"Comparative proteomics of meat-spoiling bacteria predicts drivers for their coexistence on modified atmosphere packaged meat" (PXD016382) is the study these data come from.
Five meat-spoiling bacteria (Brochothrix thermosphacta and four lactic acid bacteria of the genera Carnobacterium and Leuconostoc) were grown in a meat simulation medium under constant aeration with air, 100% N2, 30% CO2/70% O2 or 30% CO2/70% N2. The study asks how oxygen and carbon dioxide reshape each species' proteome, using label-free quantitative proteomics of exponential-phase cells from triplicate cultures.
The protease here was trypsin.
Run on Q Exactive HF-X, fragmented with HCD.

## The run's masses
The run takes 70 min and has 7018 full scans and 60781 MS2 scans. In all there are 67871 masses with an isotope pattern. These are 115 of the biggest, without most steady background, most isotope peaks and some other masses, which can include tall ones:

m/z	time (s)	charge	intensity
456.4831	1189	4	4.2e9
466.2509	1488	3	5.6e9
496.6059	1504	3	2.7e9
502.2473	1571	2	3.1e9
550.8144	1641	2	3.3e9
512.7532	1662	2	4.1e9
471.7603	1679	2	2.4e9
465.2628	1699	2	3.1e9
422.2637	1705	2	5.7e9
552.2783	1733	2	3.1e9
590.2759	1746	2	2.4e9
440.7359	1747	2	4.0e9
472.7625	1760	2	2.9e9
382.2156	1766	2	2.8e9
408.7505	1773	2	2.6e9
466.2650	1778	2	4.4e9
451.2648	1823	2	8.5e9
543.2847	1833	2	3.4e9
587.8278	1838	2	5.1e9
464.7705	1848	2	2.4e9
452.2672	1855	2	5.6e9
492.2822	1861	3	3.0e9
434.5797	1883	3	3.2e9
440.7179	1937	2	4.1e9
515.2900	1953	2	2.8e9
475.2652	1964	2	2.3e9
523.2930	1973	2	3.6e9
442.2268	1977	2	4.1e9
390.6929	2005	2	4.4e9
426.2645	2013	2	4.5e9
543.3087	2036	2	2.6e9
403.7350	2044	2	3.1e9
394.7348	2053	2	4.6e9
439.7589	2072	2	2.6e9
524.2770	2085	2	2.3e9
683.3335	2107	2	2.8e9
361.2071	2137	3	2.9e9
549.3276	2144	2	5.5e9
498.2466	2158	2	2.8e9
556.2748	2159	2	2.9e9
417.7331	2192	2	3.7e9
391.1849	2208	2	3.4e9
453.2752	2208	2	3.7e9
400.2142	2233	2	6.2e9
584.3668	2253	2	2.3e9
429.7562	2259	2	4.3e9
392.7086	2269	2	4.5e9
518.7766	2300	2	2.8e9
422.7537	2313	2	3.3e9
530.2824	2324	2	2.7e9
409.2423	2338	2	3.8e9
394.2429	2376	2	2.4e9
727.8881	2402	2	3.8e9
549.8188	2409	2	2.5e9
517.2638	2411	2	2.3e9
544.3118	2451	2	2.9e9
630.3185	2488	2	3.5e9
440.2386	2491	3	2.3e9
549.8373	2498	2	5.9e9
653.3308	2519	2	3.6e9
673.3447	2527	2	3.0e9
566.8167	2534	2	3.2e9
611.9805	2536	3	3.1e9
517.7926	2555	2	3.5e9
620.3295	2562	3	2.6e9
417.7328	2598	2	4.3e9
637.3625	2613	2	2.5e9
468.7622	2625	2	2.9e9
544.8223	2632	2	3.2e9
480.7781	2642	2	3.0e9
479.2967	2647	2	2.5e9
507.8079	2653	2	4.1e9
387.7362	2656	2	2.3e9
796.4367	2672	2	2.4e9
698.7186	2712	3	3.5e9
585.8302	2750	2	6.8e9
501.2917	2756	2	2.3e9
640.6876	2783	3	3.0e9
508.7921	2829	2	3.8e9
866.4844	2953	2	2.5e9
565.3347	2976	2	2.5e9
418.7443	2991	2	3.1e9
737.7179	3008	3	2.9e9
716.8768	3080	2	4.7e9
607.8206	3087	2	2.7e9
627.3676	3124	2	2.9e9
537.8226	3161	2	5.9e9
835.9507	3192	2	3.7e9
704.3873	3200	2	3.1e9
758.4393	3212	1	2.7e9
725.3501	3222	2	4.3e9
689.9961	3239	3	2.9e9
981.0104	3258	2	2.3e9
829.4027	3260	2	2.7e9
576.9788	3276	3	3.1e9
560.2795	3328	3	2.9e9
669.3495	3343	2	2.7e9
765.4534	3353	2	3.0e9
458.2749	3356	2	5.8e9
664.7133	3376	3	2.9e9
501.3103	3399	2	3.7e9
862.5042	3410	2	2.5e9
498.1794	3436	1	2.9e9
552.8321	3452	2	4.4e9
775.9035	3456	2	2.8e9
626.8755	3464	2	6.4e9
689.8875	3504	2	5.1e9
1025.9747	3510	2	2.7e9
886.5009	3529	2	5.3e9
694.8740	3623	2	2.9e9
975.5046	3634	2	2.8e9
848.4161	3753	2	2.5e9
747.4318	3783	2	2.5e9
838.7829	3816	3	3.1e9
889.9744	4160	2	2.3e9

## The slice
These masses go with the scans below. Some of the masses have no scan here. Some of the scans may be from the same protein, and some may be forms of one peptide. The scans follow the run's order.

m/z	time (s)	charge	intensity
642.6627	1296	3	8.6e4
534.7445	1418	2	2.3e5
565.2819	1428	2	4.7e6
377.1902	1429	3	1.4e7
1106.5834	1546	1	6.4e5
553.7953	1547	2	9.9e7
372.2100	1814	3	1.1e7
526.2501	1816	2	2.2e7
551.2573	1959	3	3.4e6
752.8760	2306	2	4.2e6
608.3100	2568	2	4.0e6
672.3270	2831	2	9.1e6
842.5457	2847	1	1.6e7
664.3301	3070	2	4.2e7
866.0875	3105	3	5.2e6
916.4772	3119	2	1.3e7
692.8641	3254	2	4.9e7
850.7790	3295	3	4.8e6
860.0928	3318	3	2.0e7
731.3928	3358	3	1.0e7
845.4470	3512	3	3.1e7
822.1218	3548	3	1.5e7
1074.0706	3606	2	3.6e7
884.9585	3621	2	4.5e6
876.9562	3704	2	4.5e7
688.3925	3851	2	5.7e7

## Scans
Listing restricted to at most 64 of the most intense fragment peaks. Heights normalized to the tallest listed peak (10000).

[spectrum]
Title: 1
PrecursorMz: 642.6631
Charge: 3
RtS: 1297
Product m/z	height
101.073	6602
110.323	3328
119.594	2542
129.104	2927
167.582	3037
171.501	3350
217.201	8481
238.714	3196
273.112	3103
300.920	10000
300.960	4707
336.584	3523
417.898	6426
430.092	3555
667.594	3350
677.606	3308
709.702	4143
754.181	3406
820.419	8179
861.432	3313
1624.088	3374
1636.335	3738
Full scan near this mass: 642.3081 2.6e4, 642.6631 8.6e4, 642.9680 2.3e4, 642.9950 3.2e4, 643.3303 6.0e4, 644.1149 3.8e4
Matched peaks: no ion series assigned
Candidate: none found

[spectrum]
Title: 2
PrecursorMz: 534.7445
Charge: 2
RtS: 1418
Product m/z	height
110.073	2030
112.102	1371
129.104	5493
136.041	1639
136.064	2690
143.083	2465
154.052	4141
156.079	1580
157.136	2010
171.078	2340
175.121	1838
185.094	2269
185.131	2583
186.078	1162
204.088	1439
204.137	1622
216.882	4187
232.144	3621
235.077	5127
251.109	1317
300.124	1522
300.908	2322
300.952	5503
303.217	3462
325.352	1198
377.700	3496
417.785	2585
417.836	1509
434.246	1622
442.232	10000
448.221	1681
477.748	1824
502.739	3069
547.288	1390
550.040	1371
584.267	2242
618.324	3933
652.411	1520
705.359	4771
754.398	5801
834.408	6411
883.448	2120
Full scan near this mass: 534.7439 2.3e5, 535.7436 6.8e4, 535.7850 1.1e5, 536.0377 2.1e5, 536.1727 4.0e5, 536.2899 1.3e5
Matched peaks:
175.121	y1
232.144	y2
448.221	y4
547.288	y5
618.324	y6
705.359	y7
834.408	y8
235.077	b2
171.078	b2-CH4SO
300.124	b3-CH4SO
502.739	precursor-CH4SO^2
Candidate: SM(ox)ESAVTN(deam)GR (high, 99%)
Protein: Ribonuclease J (rnj, A0AB35G180)

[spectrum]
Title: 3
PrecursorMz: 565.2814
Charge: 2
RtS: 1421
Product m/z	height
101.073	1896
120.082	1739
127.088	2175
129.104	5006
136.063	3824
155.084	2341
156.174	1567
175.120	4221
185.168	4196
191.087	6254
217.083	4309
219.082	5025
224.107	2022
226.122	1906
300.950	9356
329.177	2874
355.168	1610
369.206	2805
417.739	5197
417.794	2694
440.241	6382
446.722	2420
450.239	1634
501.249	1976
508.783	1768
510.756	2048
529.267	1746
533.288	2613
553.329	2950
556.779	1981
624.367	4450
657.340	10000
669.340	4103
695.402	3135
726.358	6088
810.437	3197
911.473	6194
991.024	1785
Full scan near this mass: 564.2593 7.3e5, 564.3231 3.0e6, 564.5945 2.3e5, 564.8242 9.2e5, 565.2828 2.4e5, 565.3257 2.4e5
Matched peaks:
175.120	y1
369.206	y3
440.241	y4
553.329	y5
624.367	y6
695.402	y7
810.437	y8
911.473	y9
219.082	b2
155.084	b2-CH4SO
191.087	a2
Candidate: M(ox)ATDAAIAHGR (high, 99%)
Protein: Ribonuclease J (rnj, A0AB35G180)

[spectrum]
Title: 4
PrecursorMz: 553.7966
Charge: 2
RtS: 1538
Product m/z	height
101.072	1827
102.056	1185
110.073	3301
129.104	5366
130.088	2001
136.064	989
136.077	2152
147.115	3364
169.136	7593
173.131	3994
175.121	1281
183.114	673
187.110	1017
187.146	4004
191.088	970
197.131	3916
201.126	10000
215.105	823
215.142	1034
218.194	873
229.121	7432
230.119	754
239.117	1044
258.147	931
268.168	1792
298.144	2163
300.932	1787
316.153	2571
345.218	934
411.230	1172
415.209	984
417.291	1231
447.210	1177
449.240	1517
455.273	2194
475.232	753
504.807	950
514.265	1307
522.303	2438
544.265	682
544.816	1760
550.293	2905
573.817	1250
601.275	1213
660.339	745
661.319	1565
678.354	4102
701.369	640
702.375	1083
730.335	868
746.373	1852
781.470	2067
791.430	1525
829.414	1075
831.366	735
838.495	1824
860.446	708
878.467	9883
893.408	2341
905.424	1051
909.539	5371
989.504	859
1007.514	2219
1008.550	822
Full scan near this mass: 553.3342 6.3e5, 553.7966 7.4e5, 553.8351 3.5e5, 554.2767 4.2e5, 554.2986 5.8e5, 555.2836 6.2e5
Matched peaks:
147.115	y1
449.240	y4
550.293	y5
678.354	y6
791.430	y7
878.467	y8
1007.514	y9
229.121	b2
316.153	b3
129.104	y1-H2O
130.088	y1-NH3
660.339	y6-H2O
661.319	y6-NH3
860.446	y8-H2O
989.504	y9-H2O
298.144	b3-H2O
411.230	b4-H2O
829.414	b8-NH3
201.126	a2
101.072	Imm-Q
102.056	Imm-E
Candidate: VESIQTSTNK (high, 99%)
Protein: DUF2892 domain-containing protein (C122C_0205, A0A9Q3XSP9)

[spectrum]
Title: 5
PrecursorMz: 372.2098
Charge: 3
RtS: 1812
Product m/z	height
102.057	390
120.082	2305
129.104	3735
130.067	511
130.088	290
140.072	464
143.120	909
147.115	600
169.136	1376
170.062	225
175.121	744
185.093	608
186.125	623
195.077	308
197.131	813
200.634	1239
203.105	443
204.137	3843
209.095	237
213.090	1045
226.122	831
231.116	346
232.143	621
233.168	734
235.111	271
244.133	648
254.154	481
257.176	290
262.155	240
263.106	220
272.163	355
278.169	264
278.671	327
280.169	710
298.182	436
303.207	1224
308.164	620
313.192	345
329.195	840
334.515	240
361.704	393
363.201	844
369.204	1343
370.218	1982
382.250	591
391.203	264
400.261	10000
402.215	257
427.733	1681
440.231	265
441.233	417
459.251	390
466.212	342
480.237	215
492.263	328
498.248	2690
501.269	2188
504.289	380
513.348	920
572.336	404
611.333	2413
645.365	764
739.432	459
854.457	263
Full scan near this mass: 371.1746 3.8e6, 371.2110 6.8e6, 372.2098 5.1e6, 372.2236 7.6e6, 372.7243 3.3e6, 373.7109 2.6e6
Matched peaks:
175.121	y1
232.143	y2
369.204	y3
498.248	y4
611.333	y5
739.432	y6
370.218	y6^2
854.457	y7
427.733	y7^2
501.269	y8^2
334.515	y8^3
504.289	b4
480.237	y4-H2O
361.704	y6-NH3^2
492.263	y8-H2O^2
244.133	b4-NH3^2
233.168	a2
391.203	internal-FDK
102.057	Imm-E
120.082	Imm-F
Candidate: IFDKIEHGR (high, 99%)
Protein: Ribonuclease J (rnj, A0AB35G180)

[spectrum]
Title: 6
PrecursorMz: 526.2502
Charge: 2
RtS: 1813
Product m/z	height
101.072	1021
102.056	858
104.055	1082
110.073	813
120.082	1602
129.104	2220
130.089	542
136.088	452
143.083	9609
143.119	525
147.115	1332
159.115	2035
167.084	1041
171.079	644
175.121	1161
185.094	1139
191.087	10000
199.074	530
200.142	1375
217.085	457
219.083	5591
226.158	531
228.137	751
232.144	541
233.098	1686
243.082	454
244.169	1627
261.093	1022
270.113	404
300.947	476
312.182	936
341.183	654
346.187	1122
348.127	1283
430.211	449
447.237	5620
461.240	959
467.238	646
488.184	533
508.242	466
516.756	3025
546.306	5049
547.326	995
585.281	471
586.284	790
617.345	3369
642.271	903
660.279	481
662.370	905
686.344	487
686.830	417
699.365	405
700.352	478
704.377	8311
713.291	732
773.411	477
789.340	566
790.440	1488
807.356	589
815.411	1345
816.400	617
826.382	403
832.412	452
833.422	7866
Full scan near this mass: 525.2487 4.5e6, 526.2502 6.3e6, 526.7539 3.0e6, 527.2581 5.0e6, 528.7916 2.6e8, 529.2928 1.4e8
Matched peaks:
175.121	y1
232.144	y2
346.187	y3
447.237	y4
546.306	y5
617.345	y6
704.377	y7
833.422	y8
219.083	b2
348.127	b3
430.211	y4-NH3
815.411	y8-H2O
816.400	y8-NH3
488.184	b5-H2O
191.087	a2
199.074	internal-ES-H2O
217.085	internal-ES
233.098	internal-ME-CO
243.082	internal-ME-H2O
261.093	internal-ME
102.056	Imm-E
104.055	Imm-M
Candidate: SMESAVTNGR (high, 99%)
Protein: Ribonuclease J (rnj, A0AB35G180)

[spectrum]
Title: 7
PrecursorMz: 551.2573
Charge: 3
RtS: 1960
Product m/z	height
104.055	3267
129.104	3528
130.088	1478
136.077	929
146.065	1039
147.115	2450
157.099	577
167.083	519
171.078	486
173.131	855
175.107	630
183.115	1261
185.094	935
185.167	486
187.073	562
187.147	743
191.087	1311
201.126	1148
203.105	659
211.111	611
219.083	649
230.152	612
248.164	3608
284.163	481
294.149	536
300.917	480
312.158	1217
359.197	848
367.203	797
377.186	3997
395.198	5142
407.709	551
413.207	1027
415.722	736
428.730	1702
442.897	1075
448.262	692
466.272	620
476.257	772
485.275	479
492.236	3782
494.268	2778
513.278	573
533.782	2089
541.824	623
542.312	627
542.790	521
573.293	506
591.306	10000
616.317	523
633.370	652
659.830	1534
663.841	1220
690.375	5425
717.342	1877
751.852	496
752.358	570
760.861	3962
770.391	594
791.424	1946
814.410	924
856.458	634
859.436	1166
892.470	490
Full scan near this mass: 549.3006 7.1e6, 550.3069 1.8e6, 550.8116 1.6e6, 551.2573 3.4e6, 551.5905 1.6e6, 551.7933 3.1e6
Matched peaks:
147.115	y1
248.164	y2
616.317	y10^2
659.830	y11^2
717.342	y12^2
760.861	y13^2
219.083	b2
129.104	y1-H2O
130.088	y1-NH3
230.152	y2-H2O
751.852	y13-H2O^2
191.087	a2
104.055	Imm-M
752.358	y13-H2O^2 isotope
Candidate: MSDSTNAERPEWTK (fairly high, 90%)
Protein: Ribonuclease J (rnj, A0AB35G180)

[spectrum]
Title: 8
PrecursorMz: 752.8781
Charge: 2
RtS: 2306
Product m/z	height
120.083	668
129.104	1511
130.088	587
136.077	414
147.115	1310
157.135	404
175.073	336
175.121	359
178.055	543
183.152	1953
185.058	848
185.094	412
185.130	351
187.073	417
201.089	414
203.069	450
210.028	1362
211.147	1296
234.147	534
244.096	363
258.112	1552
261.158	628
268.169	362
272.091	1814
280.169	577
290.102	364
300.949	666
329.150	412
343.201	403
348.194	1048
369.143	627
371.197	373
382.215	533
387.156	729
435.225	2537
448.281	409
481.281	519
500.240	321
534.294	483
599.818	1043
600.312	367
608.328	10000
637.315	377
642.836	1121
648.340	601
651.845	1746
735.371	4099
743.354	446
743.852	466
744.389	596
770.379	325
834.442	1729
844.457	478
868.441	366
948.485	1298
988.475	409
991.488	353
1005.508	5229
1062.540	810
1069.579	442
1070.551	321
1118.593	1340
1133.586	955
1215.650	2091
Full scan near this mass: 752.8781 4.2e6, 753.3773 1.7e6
Matched peaks:
147.115	y1
261.158	y2
348.194	y3
435.225	y4
534.294	y5
648.340	y6
735.371	y7
834.442	y8
948.485	y9
1005.508	y10
1118.593	y11
1215.650	y12
608.328	y12^2
651.845	y13^2
203.069	b2
290.102	b3
387.156	b4
500.240	b5
770.379	b8
129.104	y1-H2O
130.088	y1-NH3
988.475	y10-NH3
599.818	y12-NH3^2
642.836	y13-H2O^2
185.058	b2-H2O
272.091	b3-H2O
369.143	b4-H2O
175.073	a2
183.152	internal-PL-CO
185.094	internal-SP
211.147	internal-PL
268.169	internal-PLG
382.215	internal-PLGN
481.281	internal-PLGNV
Candidate: DSSPLGNVSNVSSNK (high, 99%)
Protein: DUF2892 domain-containing protein (C122C_0205, A0A9Q3XSP9)

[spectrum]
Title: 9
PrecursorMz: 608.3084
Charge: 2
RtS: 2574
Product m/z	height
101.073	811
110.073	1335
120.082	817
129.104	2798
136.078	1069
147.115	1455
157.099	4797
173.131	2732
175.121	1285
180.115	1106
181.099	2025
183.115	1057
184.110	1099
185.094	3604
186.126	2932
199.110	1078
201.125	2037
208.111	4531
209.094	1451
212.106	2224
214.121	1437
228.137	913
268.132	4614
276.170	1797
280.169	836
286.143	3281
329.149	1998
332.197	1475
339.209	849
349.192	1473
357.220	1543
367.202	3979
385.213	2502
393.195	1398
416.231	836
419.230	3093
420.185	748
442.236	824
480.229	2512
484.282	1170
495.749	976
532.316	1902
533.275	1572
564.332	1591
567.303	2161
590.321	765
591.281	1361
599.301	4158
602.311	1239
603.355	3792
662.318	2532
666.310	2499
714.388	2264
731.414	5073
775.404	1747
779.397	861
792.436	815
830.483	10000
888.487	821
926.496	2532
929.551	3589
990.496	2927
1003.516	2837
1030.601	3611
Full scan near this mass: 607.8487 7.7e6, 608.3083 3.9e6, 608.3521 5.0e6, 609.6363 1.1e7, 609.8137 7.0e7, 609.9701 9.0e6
Matched peaks:
175.121	y1
393.195	y3
480.229	y4
666.310	y5
779.397	y6
990.496	y8
495.749	y8^2
416.231	y4-CH4SO
602.311	y5-CH4SO
926.496	y8-CH4SO
208.111	b2-H2O
209.094	b2-NH3
533.275	b5-NH3
101.073	a1
599.301	precursor-H2O^2
Candidate: QPPNLWSM(ox)AR (high, 99%)
Protein: Ribonuclease J (rnj, A0AB35G180)
Apparently also in the isolation window: SPTVVQALSGQK/2 at m/z 607.85, with y1 147.115, b2 185.094, b3 286.143, y3 332.197, b4 385.213, y4 419.230, b5 484.282, y5 532.316, y6 603.355, y7 731.414, y8 830.483, y9 929.551, y10 1030.601

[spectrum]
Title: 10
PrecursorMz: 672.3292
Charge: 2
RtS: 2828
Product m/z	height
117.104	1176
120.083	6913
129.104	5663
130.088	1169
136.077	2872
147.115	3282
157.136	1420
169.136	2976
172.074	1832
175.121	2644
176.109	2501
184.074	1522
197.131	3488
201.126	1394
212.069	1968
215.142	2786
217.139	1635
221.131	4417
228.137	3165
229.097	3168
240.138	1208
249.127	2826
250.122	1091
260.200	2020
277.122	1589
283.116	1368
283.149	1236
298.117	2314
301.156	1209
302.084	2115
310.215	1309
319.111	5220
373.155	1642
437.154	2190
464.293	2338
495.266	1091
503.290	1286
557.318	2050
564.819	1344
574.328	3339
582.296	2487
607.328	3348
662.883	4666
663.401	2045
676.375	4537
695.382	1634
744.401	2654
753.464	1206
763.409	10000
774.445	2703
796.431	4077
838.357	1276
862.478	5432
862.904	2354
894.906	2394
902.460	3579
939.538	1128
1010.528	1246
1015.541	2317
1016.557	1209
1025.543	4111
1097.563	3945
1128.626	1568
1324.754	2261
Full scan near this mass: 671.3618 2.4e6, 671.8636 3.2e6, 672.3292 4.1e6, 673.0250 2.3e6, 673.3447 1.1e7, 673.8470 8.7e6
Matched peaks:
147.115	y1
260.200	y2
464.293	y4
676.375	y6
763.409	y7
862.478	y8
1025.543	y9
172.074	b2
319.111	b3
129.104	y1-H2O
130.088	y1-NH3
302.084	b3-NH3
120.083	Imm-F
136.077	Imm-Y
Candidate: GNM(ox)YVSPDGFLK (high, 99%)
Protein: DUF2892 domain-containing protein (C122C_0205, A0A9Q3XSP9)

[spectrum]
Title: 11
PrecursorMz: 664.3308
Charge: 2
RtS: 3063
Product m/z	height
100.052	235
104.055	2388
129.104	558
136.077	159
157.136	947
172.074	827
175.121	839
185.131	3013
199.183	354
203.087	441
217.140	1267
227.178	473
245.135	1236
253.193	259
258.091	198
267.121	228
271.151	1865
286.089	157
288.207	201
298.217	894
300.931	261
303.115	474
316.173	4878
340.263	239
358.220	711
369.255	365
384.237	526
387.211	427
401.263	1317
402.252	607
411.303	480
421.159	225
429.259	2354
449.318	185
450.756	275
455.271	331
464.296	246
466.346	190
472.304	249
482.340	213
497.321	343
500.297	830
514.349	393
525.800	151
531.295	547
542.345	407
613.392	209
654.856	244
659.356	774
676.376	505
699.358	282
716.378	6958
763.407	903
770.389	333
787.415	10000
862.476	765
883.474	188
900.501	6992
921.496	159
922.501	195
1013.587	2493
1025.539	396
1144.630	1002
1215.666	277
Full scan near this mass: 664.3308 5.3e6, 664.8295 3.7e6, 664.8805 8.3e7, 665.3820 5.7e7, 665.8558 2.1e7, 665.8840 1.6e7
Compared with scan 10, the neutral mass is about 16.00 Da lighter. The peaks in common include that scan's b2, y4, y6, y7, y8 and y9. Shifted by that mass: scan 10's b3 to 303.115.
Matched peaks:
464.296	y4
676.376	y6
763.407	y7
862.476	y8
1025.539	y9
172.074	b2
303.115	b3
129.104	y1-H2O
659.356	y6-NH3
286.089	b3-NH3
104.055	Imm-M
136.077	Imm-Y
Candidate: GNMYVSPDGFLK (fairly high, 90%)
Protein: DUF2892 domain-containing protein (C122C_0205, A0A9Q3XSP9)
Apparently also in the isolation window: LAMLLAGQENIR/2 at m/z 664.88, with y1 175.121, b2 185.131, y2 288.207, b3 316.173, y3 402.252, b4 429.259, y4 531.295, b5 542.345, y6 716.378, y7 787.415, y8 900.501, y9 1013.587, y10 1144.630, y11 1215.666

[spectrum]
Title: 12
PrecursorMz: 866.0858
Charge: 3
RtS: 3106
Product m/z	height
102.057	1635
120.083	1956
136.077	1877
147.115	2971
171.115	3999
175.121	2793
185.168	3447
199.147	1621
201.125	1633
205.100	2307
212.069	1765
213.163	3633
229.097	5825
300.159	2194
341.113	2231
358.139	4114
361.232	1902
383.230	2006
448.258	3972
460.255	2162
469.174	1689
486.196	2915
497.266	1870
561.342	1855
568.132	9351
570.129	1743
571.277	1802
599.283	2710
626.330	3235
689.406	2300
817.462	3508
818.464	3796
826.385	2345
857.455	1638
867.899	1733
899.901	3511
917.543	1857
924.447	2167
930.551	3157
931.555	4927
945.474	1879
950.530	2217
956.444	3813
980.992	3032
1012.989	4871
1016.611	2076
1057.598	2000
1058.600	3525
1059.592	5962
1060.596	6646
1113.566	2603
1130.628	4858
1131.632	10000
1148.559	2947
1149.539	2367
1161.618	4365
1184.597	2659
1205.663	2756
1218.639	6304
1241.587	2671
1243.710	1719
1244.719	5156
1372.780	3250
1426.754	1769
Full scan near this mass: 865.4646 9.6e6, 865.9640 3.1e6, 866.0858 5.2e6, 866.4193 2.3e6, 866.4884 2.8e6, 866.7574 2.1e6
Matched peaks:
147.115	y1
826.385	y14^2
899.901	y15^2
956.444	y16^2
1012.989	y17^2
1148.559	y20^2
1241.587	y22^2
171.115	b2
300.159	b3
571.277	b6
867.899	y15-CH4SO^2
924.447	y16-CH4SO^2
980.992	y17-CH4SO^2
102.057	Imm-E
Candidate: IGEN(deam)GVLLM(ox)MSDSTNAERPEWTK as its M+1 isotope (fairly high, 90%)
Protein: Ribonuclease J (rnj, A0AB35G180)

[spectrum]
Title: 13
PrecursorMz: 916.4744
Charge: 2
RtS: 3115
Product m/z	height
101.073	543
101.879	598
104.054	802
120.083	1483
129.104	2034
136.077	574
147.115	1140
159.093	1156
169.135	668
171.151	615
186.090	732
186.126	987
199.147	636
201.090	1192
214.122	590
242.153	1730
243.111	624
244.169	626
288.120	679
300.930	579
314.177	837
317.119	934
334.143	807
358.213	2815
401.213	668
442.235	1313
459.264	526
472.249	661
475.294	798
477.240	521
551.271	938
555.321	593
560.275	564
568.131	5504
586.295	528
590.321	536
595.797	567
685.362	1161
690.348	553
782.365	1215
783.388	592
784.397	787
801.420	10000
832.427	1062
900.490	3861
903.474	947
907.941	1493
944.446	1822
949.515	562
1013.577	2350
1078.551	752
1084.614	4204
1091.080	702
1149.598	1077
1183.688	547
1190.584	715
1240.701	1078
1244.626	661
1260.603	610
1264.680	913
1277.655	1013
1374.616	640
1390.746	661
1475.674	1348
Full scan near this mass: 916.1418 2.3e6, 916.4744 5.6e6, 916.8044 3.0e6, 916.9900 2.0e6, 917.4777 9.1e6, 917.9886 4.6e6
Matched peaks:
147.115	y1
129.104	y1-H2O
120.083	Imm-F
Candidate: VELHEITDGSVLEFDK as its M+1 isotope (low, 45%)
Protein: Ribonuclease J (rnj, A0AB35G180), if the peptide is right

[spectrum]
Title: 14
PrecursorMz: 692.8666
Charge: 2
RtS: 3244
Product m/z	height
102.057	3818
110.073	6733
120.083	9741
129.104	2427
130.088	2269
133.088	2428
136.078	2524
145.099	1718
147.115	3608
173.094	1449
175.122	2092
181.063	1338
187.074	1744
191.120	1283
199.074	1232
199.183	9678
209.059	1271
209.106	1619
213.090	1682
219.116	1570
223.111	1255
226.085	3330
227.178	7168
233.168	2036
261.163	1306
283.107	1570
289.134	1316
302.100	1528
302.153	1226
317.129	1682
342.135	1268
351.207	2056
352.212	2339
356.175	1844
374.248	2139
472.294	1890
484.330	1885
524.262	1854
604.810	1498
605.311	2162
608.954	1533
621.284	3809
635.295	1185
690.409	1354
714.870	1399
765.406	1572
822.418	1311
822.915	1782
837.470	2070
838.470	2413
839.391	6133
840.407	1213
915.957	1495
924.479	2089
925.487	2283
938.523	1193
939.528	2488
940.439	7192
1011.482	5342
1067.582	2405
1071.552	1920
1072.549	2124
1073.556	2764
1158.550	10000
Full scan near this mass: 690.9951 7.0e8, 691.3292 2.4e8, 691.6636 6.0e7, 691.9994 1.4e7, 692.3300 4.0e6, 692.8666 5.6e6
Matched peaks:
175.122	y1
621.284	y5
839.391	y7
940.439	y8
1011.482	y9
1158.550	y10
227.178	b2
374.248	b3
199.183	a2
120.083	Imm-F
Candidate: IIFATFASNMNR (high, 99%)
Protein: Ribonuclease J (rnj, A0AB35G180)

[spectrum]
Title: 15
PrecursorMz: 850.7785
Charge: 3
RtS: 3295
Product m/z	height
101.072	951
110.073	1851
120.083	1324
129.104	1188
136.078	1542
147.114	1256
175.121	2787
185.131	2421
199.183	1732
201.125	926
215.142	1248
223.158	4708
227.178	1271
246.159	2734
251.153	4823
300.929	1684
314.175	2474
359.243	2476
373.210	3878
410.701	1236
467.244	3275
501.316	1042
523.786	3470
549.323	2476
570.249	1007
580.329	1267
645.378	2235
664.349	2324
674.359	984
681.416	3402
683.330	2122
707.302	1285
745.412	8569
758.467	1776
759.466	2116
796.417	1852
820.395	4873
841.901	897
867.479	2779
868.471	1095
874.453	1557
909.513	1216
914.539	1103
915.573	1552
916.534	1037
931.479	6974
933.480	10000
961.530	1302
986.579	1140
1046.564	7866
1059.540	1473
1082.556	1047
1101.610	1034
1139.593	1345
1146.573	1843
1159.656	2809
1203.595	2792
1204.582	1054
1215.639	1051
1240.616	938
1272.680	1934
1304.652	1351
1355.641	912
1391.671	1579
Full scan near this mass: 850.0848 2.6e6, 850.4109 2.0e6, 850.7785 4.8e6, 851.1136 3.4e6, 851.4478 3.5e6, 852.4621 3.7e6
Matched peaks:
175.121	y1
246.159	y2
359.243	y3
501.316	y5
745.412	y7
373.210	y7^2
874.453	y8
931.479	y9
1059.540	y10
1146.573	y11
1203.595	y12
1304.652	y13
1391.671	y14
251.153	b2
707.302	b6
820.395	b7
410.701	b7^2
933.480	b8
467.244	b8^2
1046.564	b9
523.786	b9^2
1159.656	b10
580.329	b10^2
681.416	y7-CH4SO
867.479	y9-CH4SO
1139.593	y12-CH4SO
223.158	a2
185.131	internal-AL
199.183	internal-LL-CO
201.125	internal-LS
227.178	internal-LL
570.249	internal-PDDEL
683.330	internal-PDDELL
101.072	Imm-Q
110.073	Imm-H
Candidate: HIPDDELLILSTGSQGEPM(ox)AALAR (high, 99%)
Protein: Ribonuclease J (rnj, A0AB35G180)

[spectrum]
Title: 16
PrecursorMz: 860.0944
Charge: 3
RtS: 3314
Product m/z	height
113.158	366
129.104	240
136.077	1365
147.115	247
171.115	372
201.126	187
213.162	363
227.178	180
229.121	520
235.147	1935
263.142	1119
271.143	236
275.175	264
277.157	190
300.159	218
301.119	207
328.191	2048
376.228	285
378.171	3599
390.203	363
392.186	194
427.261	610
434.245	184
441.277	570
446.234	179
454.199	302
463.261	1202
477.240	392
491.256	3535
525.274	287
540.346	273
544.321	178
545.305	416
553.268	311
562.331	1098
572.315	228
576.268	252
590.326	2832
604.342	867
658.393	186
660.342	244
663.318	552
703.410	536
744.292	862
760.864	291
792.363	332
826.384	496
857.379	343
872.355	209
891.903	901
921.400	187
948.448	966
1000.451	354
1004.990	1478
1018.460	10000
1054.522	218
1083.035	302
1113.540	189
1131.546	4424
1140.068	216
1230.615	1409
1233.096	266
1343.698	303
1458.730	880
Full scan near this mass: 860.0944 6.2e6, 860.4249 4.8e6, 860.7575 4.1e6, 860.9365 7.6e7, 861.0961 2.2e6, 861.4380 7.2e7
Matched peaks:
147.115	y1
434.245	y3
660.342	y5
760.864	y13^2
826.384	y14^2
891.903	y15^2
948.448	y16^2
1004.990	y17^2
1054.522	y18^2
1083.035	y19^2
1140.068	y20^2
1233.096	y22^2
171.115	b2
300.159	b3
129.104	y1-H2O
1113.540	y9-NH3
1131.546	y20-NH3^2
454.199	b5-NH3
553.268	b6-NH3
271.143	internal-NGV
301.119	internal-GEN
Candidate: IGENGVLLMMSDSTNAERPEWTK (high, 99%)
Protein: Ribonuclease J (rnj, A0AB35G180)

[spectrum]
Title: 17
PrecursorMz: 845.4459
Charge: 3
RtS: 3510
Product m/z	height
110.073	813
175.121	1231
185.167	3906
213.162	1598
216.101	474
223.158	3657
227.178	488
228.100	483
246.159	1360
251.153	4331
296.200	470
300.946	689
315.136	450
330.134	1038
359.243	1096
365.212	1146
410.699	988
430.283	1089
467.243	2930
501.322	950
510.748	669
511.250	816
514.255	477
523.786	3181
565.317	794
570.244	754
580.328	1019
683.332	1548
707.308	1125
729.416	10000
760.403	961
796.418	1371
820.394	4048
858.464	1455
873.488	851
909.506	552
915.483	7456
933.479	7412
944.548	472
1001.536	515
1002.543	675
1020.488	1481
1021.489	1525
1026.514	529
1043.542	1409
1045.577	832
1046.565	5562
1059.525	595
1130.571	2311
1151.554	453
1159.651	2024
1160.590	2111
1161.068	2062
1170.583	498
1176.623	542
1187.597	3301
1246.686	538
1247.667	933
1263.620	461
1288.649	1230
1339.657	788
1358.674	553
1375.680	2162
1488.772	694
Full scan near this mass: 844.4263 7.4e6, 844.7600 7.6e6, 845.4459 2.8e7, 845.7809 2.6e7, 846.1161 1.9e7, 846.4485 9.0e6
Compared with scan 15, this peptide measures about 16.00 Da lighter. The peaks in common include that scan's b9, b9^2, b10, b10^2, y1, y2, y3 and y5. Shifted by that mass, divided by the ion's charge: that scan's y7 to 729.416, y7^2 to 365.212, y8 to 858.464, y9 to 915.483, y10 to 1043.542.
Matched peaks:
175.121	y1
246.159	y2
359.243	y3
430.283	y4
501.322	y5
729.416	y7
365.212	y7^2
858.464	y8
915.483	y9
1043.542	y10
1130.571	y11
1187.597	y12
1288.649	y13
1375.680	y14
1488.772	y15
251.153	b2
707.308	b6
820.394	b7
410.699	b7^2
933.479	b8
467.243	b8^2
1046.565	b9
523.786	b9^2
1159.651	b10
580.328	b10^2
1246.686	b11
1026.514	y10-NH3
223.158	a2
216.101	internal-SQ
227.178	internal-LL
315.136	internal-QGE
570.244	internal-PDDEL
683.332	internal-PDDELL
110.073	Imm-H
Candidate: HIPDDELLILSTGSQGEPMAALAR (high, 99%)
Protein: Ribonuclease J (rnj, A0AB35G180)
Apparently also in the isolation window: DVDIAMTALSEAGIQR/2 at m/z 845.44, with b3 330.134, b5 514.255, y7 760.403, y8 873.488, y10 1045.577, y11 1176.623

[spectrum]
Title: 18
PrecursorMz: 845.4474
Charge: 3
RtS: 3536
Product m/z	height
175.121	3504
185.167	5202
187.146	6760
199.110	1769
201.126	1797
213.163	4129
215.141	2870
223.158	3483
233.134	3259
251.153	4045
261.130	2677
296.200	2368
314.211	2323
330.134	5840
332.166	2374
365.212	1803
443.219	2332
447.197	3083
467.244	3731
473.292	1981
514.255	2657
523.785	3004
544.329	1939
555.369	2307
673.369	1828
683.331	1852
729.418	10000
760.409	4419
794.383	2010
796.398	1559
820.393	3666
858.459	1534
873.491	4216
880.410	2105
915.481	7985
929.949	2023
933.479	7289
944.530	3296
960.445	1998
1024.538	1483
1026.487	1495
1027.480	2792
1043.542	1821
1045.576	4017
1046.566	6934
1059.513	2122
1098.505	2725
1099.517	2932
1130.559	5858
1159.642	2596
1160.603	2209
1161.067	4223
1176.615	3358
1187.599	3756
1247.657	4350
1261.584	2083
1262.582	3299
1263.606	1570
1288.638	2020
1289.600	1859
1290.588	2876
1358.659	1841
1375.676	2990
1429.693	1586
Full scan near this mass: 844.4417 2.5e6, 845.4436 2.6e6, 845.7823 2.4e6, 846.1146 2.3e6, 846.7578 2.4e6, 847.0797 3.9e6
Same precursor as scan 17 and at about the same time. Shared peaks include that scan's y7, y7^2, y8, y9, y10, y12, y13 and y14.
Matched peaks:
175.121	y1
729.418	y7
365.212	y7^2
858.459	y8
915.481	y9
1043.542	y10
1187.599	y12
1288.638	y13
1375.676	y14
251.153	b2
820.393	b7
933.479	b8
467.244	b8^2
1046.566	b9
523.785	b9^2
1159.642	b10
1358.659	y14-NH3
223.158	a2
296.200	internal-ILS-H2O
314.211	internal-ILS
683.331	internal-PDDELL
Candidate: HIPDDELLILSTGSQGEPMAALAR (high, 99%)
Protein: Ribonuclease J (rnj, A0AB35G180)

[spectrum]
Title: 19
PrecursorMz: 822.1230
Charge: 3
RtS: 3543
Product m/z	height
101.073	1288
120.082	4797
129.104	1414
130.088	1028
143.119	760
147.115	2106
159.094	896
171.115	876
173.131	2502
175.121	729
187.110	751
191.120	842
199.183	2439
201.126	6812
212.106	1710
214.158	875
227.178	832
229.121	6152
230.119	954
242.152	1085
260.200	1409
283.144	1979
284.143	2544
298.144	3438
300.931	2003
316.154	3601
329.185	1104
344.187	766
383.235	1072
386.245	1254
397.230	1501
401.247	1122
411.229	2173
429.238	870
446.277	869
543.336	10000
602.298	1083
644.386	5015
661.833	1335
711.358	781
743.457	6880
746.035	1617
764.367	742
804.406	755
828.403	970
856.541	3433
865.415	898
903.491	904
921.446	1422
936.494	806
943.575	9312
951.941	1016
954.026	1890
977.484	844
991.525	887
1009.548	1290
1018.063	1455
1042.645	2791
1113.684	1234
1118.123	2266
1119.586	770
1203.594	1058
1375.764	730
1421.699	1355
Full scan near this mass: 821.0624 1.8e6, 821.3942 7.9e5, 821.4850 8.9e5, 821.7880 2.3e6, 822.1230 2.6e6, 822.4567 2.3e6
Matched peaks:
147.115	y1
260.200	y2
446.277	y3
543.336	y4
644.386	y5
743.457	y6
856.541	y7
943.575	y8
1042.645	y9
1113.684	y10
1375.764	y12
903.491	y16^2
954.026	y17^2
1018.063	y18^2
1118.123	y20^2
229.121	b2
316.154	b3
429.238	b4
1203.594	b11
602.298	b11^2
1421.699	b13
711.358	b13^2
804.406	b15^2
129.104	y1-H2O
130.088	y1-NH3
1009.548	y18-NH3^2
298.144	b3-H2O
411.229	b4-H2O
201.126	a2
401.247	a4
143.119	internal-AV-CO
171.115	internal-AV
187.110	internal-VS
214.158	internal-IQ-CO
242.152	internal-IQ
284.143	internal-PW
329.185	internal-SIQ
397.230	internal-PWI
101.073	Imm-Q
120.082	Imm-F
159.094	Imm-W
Candidate: VESIQTSTNKDFAVSLVTPWIK as its M+1 isotope (high, 99%)
Protein: DUF2892 domain-containing protein (C122C_0205, A0A9Q3XSP9)

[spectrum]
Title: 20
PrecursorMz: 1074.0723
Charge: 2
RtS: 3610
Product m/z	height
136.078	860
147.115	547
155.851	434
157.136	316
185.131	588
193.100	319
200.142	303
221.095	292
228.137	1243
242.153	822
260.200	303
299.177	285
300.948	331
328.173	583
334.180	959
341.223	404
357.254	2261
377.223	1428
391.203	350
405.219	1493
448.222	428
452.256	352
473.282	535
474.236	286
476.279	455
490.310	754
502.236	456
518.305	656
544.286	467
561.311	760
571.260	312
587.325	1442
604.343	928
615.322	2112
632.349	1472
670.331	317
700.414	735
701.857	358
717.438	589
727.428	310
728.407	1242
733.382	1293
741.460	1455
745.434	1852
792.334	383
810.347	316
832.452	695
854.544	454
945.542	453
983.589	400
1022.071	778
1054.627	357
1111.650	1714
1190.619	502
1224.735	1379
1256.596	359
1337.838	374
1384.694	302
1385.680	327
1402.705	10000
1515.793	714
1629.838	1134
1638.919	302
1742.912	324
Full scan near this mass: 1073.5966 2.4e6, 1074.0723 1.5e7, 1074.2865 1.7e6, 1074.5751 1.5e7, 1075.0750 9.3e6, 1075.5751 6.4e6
Matched peaks:
147.115	y1
260.200	y2
476.279	y4
604.343	y5
733.382	y6
832.452	y7
945.542	y8
1190.619	y10
1402.705	y12
701.857	y12^2
1515.793	y13
1629.838	y14
1742.912	y15
185.131	b2
242.153	b3
405.219	b4
518.305	b5
632.349	b6
745.434	b7
1384.694	y12-H2O
1385.680	y12-NH3
615.322	b6-NH3
727.428	b7-H2O
728.407	b7-NH3
157.136	a2
377.223	a4
490.310	a5
717.438	a7
193.100	internal-GY-CO
200.142	internal-LN-CO
221.095	internal-GY
228.137	internal-LN
334.180	internal-LGY
341.223	internal-LNI
391.203	internal-YLN
448.222	internal-GYLN
571.260	internal-PDNML
670.331	internal-PDNMLV
136.078	Imm-Y
Candidate: ALGYLNIPDNMLVEQSEIK (high, 99%)
Protein: Ribonuclease J (rnj, A0AB35G180)
Apparently also in the isolation window: ITMYGNEILGAELPSTVPLK/2 at m/z 1073.59, with y3 357.254, y7 741.460, y8 854.544, y9 983.589, y10 1054.627, y11 1111.650, y12 1224.735

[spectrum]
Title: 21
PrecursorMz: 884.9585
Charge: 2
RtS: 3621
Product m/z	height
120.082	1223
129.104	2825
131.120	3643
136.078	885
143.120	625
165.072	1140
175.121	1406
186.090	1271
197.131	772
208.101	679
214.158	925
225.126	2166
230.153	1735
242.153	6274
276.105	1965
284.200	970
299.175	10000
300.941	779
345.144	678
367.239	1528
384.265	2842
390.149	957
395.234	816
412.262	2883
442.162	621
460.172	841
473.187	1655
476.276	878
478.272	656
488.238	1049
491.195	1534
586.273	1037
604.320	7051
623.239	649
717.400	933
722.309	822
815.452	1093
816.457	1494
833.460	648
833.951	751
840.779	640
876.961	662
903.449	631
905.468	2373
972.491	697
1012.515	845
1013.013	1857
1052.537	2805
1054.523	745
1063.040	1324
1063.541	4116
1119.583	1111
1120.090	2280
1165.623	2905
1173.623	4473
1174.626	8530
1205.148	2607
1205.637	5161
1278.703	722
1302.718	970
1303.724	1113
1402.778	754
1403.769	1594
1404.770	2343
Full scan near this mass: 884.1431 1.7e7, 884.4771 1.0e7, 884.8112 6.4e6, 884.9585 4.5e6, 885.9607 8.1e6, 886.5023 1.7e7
Matched peaks:
604.320	y6
717.400	y7
905.468	y9
1052.537	y10
1165.623	y11
1278.703	y12
276.105	b2
390.149	b3
491.195	b4
129.104	y1-H2O
230.153	y2-H2O
473.187	b4-H2O
586.273	b5-H2O
903.449	b8-H2O
120.082	Imm-F
Candidate: M(ox)QNTILFGMIPAGMTK (high, 99%)
Protein: DUF2892 domain-containing protein (C122C_0205, A0A9Q3XSP9)

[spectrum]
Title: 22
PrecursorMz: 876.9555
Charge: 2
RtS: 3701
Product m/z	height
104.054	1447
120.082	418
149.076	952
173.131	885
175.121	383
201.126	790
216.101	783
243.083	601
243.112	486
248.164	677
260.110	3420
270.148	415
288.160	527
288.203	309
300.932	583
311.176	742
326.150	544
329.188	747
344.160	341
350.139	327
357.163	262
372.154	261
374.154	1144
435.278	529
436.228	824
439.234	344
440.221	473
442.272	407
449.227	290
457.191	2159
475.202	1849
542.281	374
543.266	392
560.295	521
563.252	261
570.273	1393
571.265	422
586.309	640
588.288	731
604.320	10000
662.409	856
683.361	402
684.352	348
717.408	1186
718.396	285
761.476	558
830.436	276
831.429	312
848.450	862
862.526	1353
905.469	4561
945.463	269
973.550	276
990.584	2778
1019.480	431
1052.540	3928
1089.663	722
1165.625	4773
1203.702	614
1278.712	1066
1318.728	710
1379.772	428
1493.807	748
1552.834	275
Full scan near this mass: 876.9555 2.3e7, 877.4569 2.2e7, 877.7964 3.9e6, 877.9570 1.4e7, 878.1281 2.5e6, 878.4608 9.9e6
Relative to scan 21, the neutral mass is about 16.01 Da lighter. Recurring here: scan 21's y6, y7, y10, y11 and y12. Shifted by that mass: scan 21's b4 to 475.202.
Matched peaks:
248.164	y2
436.228	y4
604.320	y6
717.408	y7
1052.540	y10
1165.625	y11
1278.712	y12
1493.807	y14
260.110	b2
374.154	b3
475.202	b4
588.288	b5
848.450	b7
905.469	b8
586.309	y6-H2O
243.083	b2-NH3
457.191	b4-H2O
570.273	b5-H2O
571.265	b5-NH3
683.361	b6-H2O
684.352	b6-NH3
830.436	b7-H2O
1019.480	b9-NH3
560.295	a5
216.101	internal-NT
243.112	internal-QN
311.176	internal-NTI-H2O
326.150	internal-QNT-H2O
329.188	internal-NTI
344.160	internal-QNT
357.163	internal-PAGM
442.272	internal-NTIL
449.227	internal-LFGM
104.054	Imm-M
120.082	Imm-F
Candidate: MQNTILFGMIPAGMTK (high, 99%)
Protein: DUF2892 domain-containing protein (C122C_0205, A0A9Q3XSP9)
Apparently also in the isolation window: SLSFDNVQTVNLFLR/2 at m/z 876.97, with y1 175.121, b2 201.126, b3 288.160, y3 435.278, y5 662.409, y6 761.476, y7 862.526, y8 990.584, y10 1203.702, y11 1318.728, y13 1552.834

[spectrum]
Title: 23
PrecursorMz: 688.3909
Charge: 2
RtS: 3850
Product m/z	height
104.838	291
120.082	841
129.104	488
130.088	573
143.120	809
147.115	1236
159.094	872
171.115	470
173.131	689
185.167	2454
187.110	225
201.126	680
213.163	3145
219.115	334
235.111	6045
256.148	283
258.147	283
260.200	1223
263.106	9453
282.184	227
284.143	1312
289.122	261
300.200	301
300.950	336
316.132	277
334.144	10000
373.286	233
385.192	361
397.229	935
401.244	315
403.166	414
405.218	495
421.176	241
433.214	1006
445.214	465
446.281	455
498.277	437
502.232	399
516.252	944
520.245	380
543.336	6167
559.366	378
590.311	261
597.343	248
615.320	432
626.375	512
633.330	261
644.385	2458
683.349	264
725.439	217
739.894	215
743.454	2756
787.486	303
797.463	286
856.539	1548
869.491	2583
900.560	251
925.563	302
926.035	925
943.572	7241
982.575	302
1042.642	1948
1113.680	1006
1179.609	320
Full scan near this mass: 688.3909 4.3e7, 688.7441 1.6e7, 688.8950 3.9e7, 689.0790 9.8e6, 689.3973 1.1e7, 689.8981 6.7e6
Matched peaks:
147.115	y1
260.200	y2
446.281	y3
543.336	y4
644.385	y5
743.454	y6
856.539	y7
943.572	y8
1042.642	y9
1113.680	y10
263.106	b2
334.144	b3
433.214	b4
520.245	b5
633.330	b6
129.104	y1-H2O
130.088	y1-NH3
626.375	y5-H2O
725.439	y6-H2O
925.563	y8-H2O
316.132	b3-H2O
502.232	b5-H2O
615.320	b6-H2O
235.111	a2
405.218	a4
143.120	internal-AV-CO
171.115	internal-AV
173.131	internal-SL-CO
185.167	internal-LV-CO
187.110	internal-VS
201.126	internal-SL
213.163	internal-LV
219.115	internal-FA
256.148	internal-PW-CO
258.147	internal-AVS
284.143	internal-PW
385.192	internal-TPW
397.229	internal-PWI
401.244	internal-SLVT
498.277	internal-TPWI
120.082	Imm-F
159.094	Imm-W
Candidate: DFAVSLVTPWIK (high, 99%)
Protein: DUF2892 domain-containing protein (C122C_0205, A0A9Q3XSP9)

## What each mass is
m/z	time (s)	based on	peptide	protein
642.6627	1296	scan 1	unknown	-
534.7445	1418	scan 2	SM(ox)ESAVTN(deam)GR	rnj
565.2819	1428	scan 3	M(ox)ATDAAIAHGR	rnj
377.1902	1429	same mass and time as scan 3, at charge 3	M(ox)ATDAAIAHGR	rnj
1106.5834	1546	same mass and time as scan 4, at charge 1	VESIQTSTNK	DUF2892 domain-containing protein (A0A9Q3XSP9)
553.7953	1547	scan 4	VESIQTSTNK	DUF2892 domain-containing protein (A0A9Q3XSP9)
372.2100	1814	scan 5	IFDKIEHGR	rnj
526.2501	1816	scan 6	SMESAVTNGR	rnj
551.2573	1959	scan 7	MSDSTNAERPEWTK	rnj
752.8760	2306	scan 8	DSSPLGNVSNVSSNK	DUF2892 domain-containing protein (A0A9Q3XSP9)
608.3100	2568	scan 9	QPPNLWSM(ox)AR	rnj
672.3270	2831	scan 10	GNM(ox)YVSPDGFLK	DUF2892 domain-containing protein (A0A9Q3XSP9)
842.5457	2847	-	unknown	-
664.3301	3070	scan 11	GNMYVSPDGFLK	DUF2892 domain-containing protein (A0A9Q3XSP9)
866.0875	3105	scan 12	IGEN(deam)GVLLM(ox)MSDSTNAERPEWTK as its M+1 isotope	rnj
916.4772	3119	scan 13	VELHEITDGSVLEFDK as its M+1 isotope (only a guess)	rnj, if the peptide is right
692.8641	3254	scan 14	IIFATFASNMNR	rnj
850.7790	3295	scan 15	HIPDDELLILSTGSQGEPM(ox)AALAR	rnj
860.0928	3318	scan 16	IGENGVLLMMSDSTNAERPEWTK	rnj
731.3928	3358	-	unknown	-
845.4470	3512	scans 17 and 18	HIPDDELLILSTGSQGEPMAALAR	rnj
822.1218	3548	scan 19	VESIQTSTNKDFAVSLVTPWIK as its M+1 isotope	DUF2892 domain-containing protein (A0A9Q3XSP9)
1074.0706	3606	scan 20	ALGYLNIPDNMLVEQSEIK	rnj
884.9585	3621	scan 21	M(ox)QNTILFGMIPAGMTK	DUF2892 domain-containing protein (A0A9Q3XSP9)
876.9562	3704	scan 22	MQNTILFGMIPAGMTK	DUF2892 domain-containing protein (A0A9Q3XSP9)
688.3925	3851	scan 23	DFAVSLVTPWIK	DUF2892 domain-containing protein (A0A9Q3XSP9)

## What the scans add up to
- Scans 2, 3, 5, 6, 7, 9, 12, 14, 15, 16, 17, 18 and 20: 9 peptides of Ribonuclease J (rnj, A0AB35G180). These scans cover residues 178-210, 222-242, 245-255 and 263-315 of its 560 residues. Scan 13 may belong here too.
- Scans 4, 8, 10, 11, 19, 21, 22 and 23: 6 peptides of DUF2892 domain-containing protein (C122C_0205, A0A9Q3XSP9). These scans cover residues 2-35 and 38-68 of its 174 residues.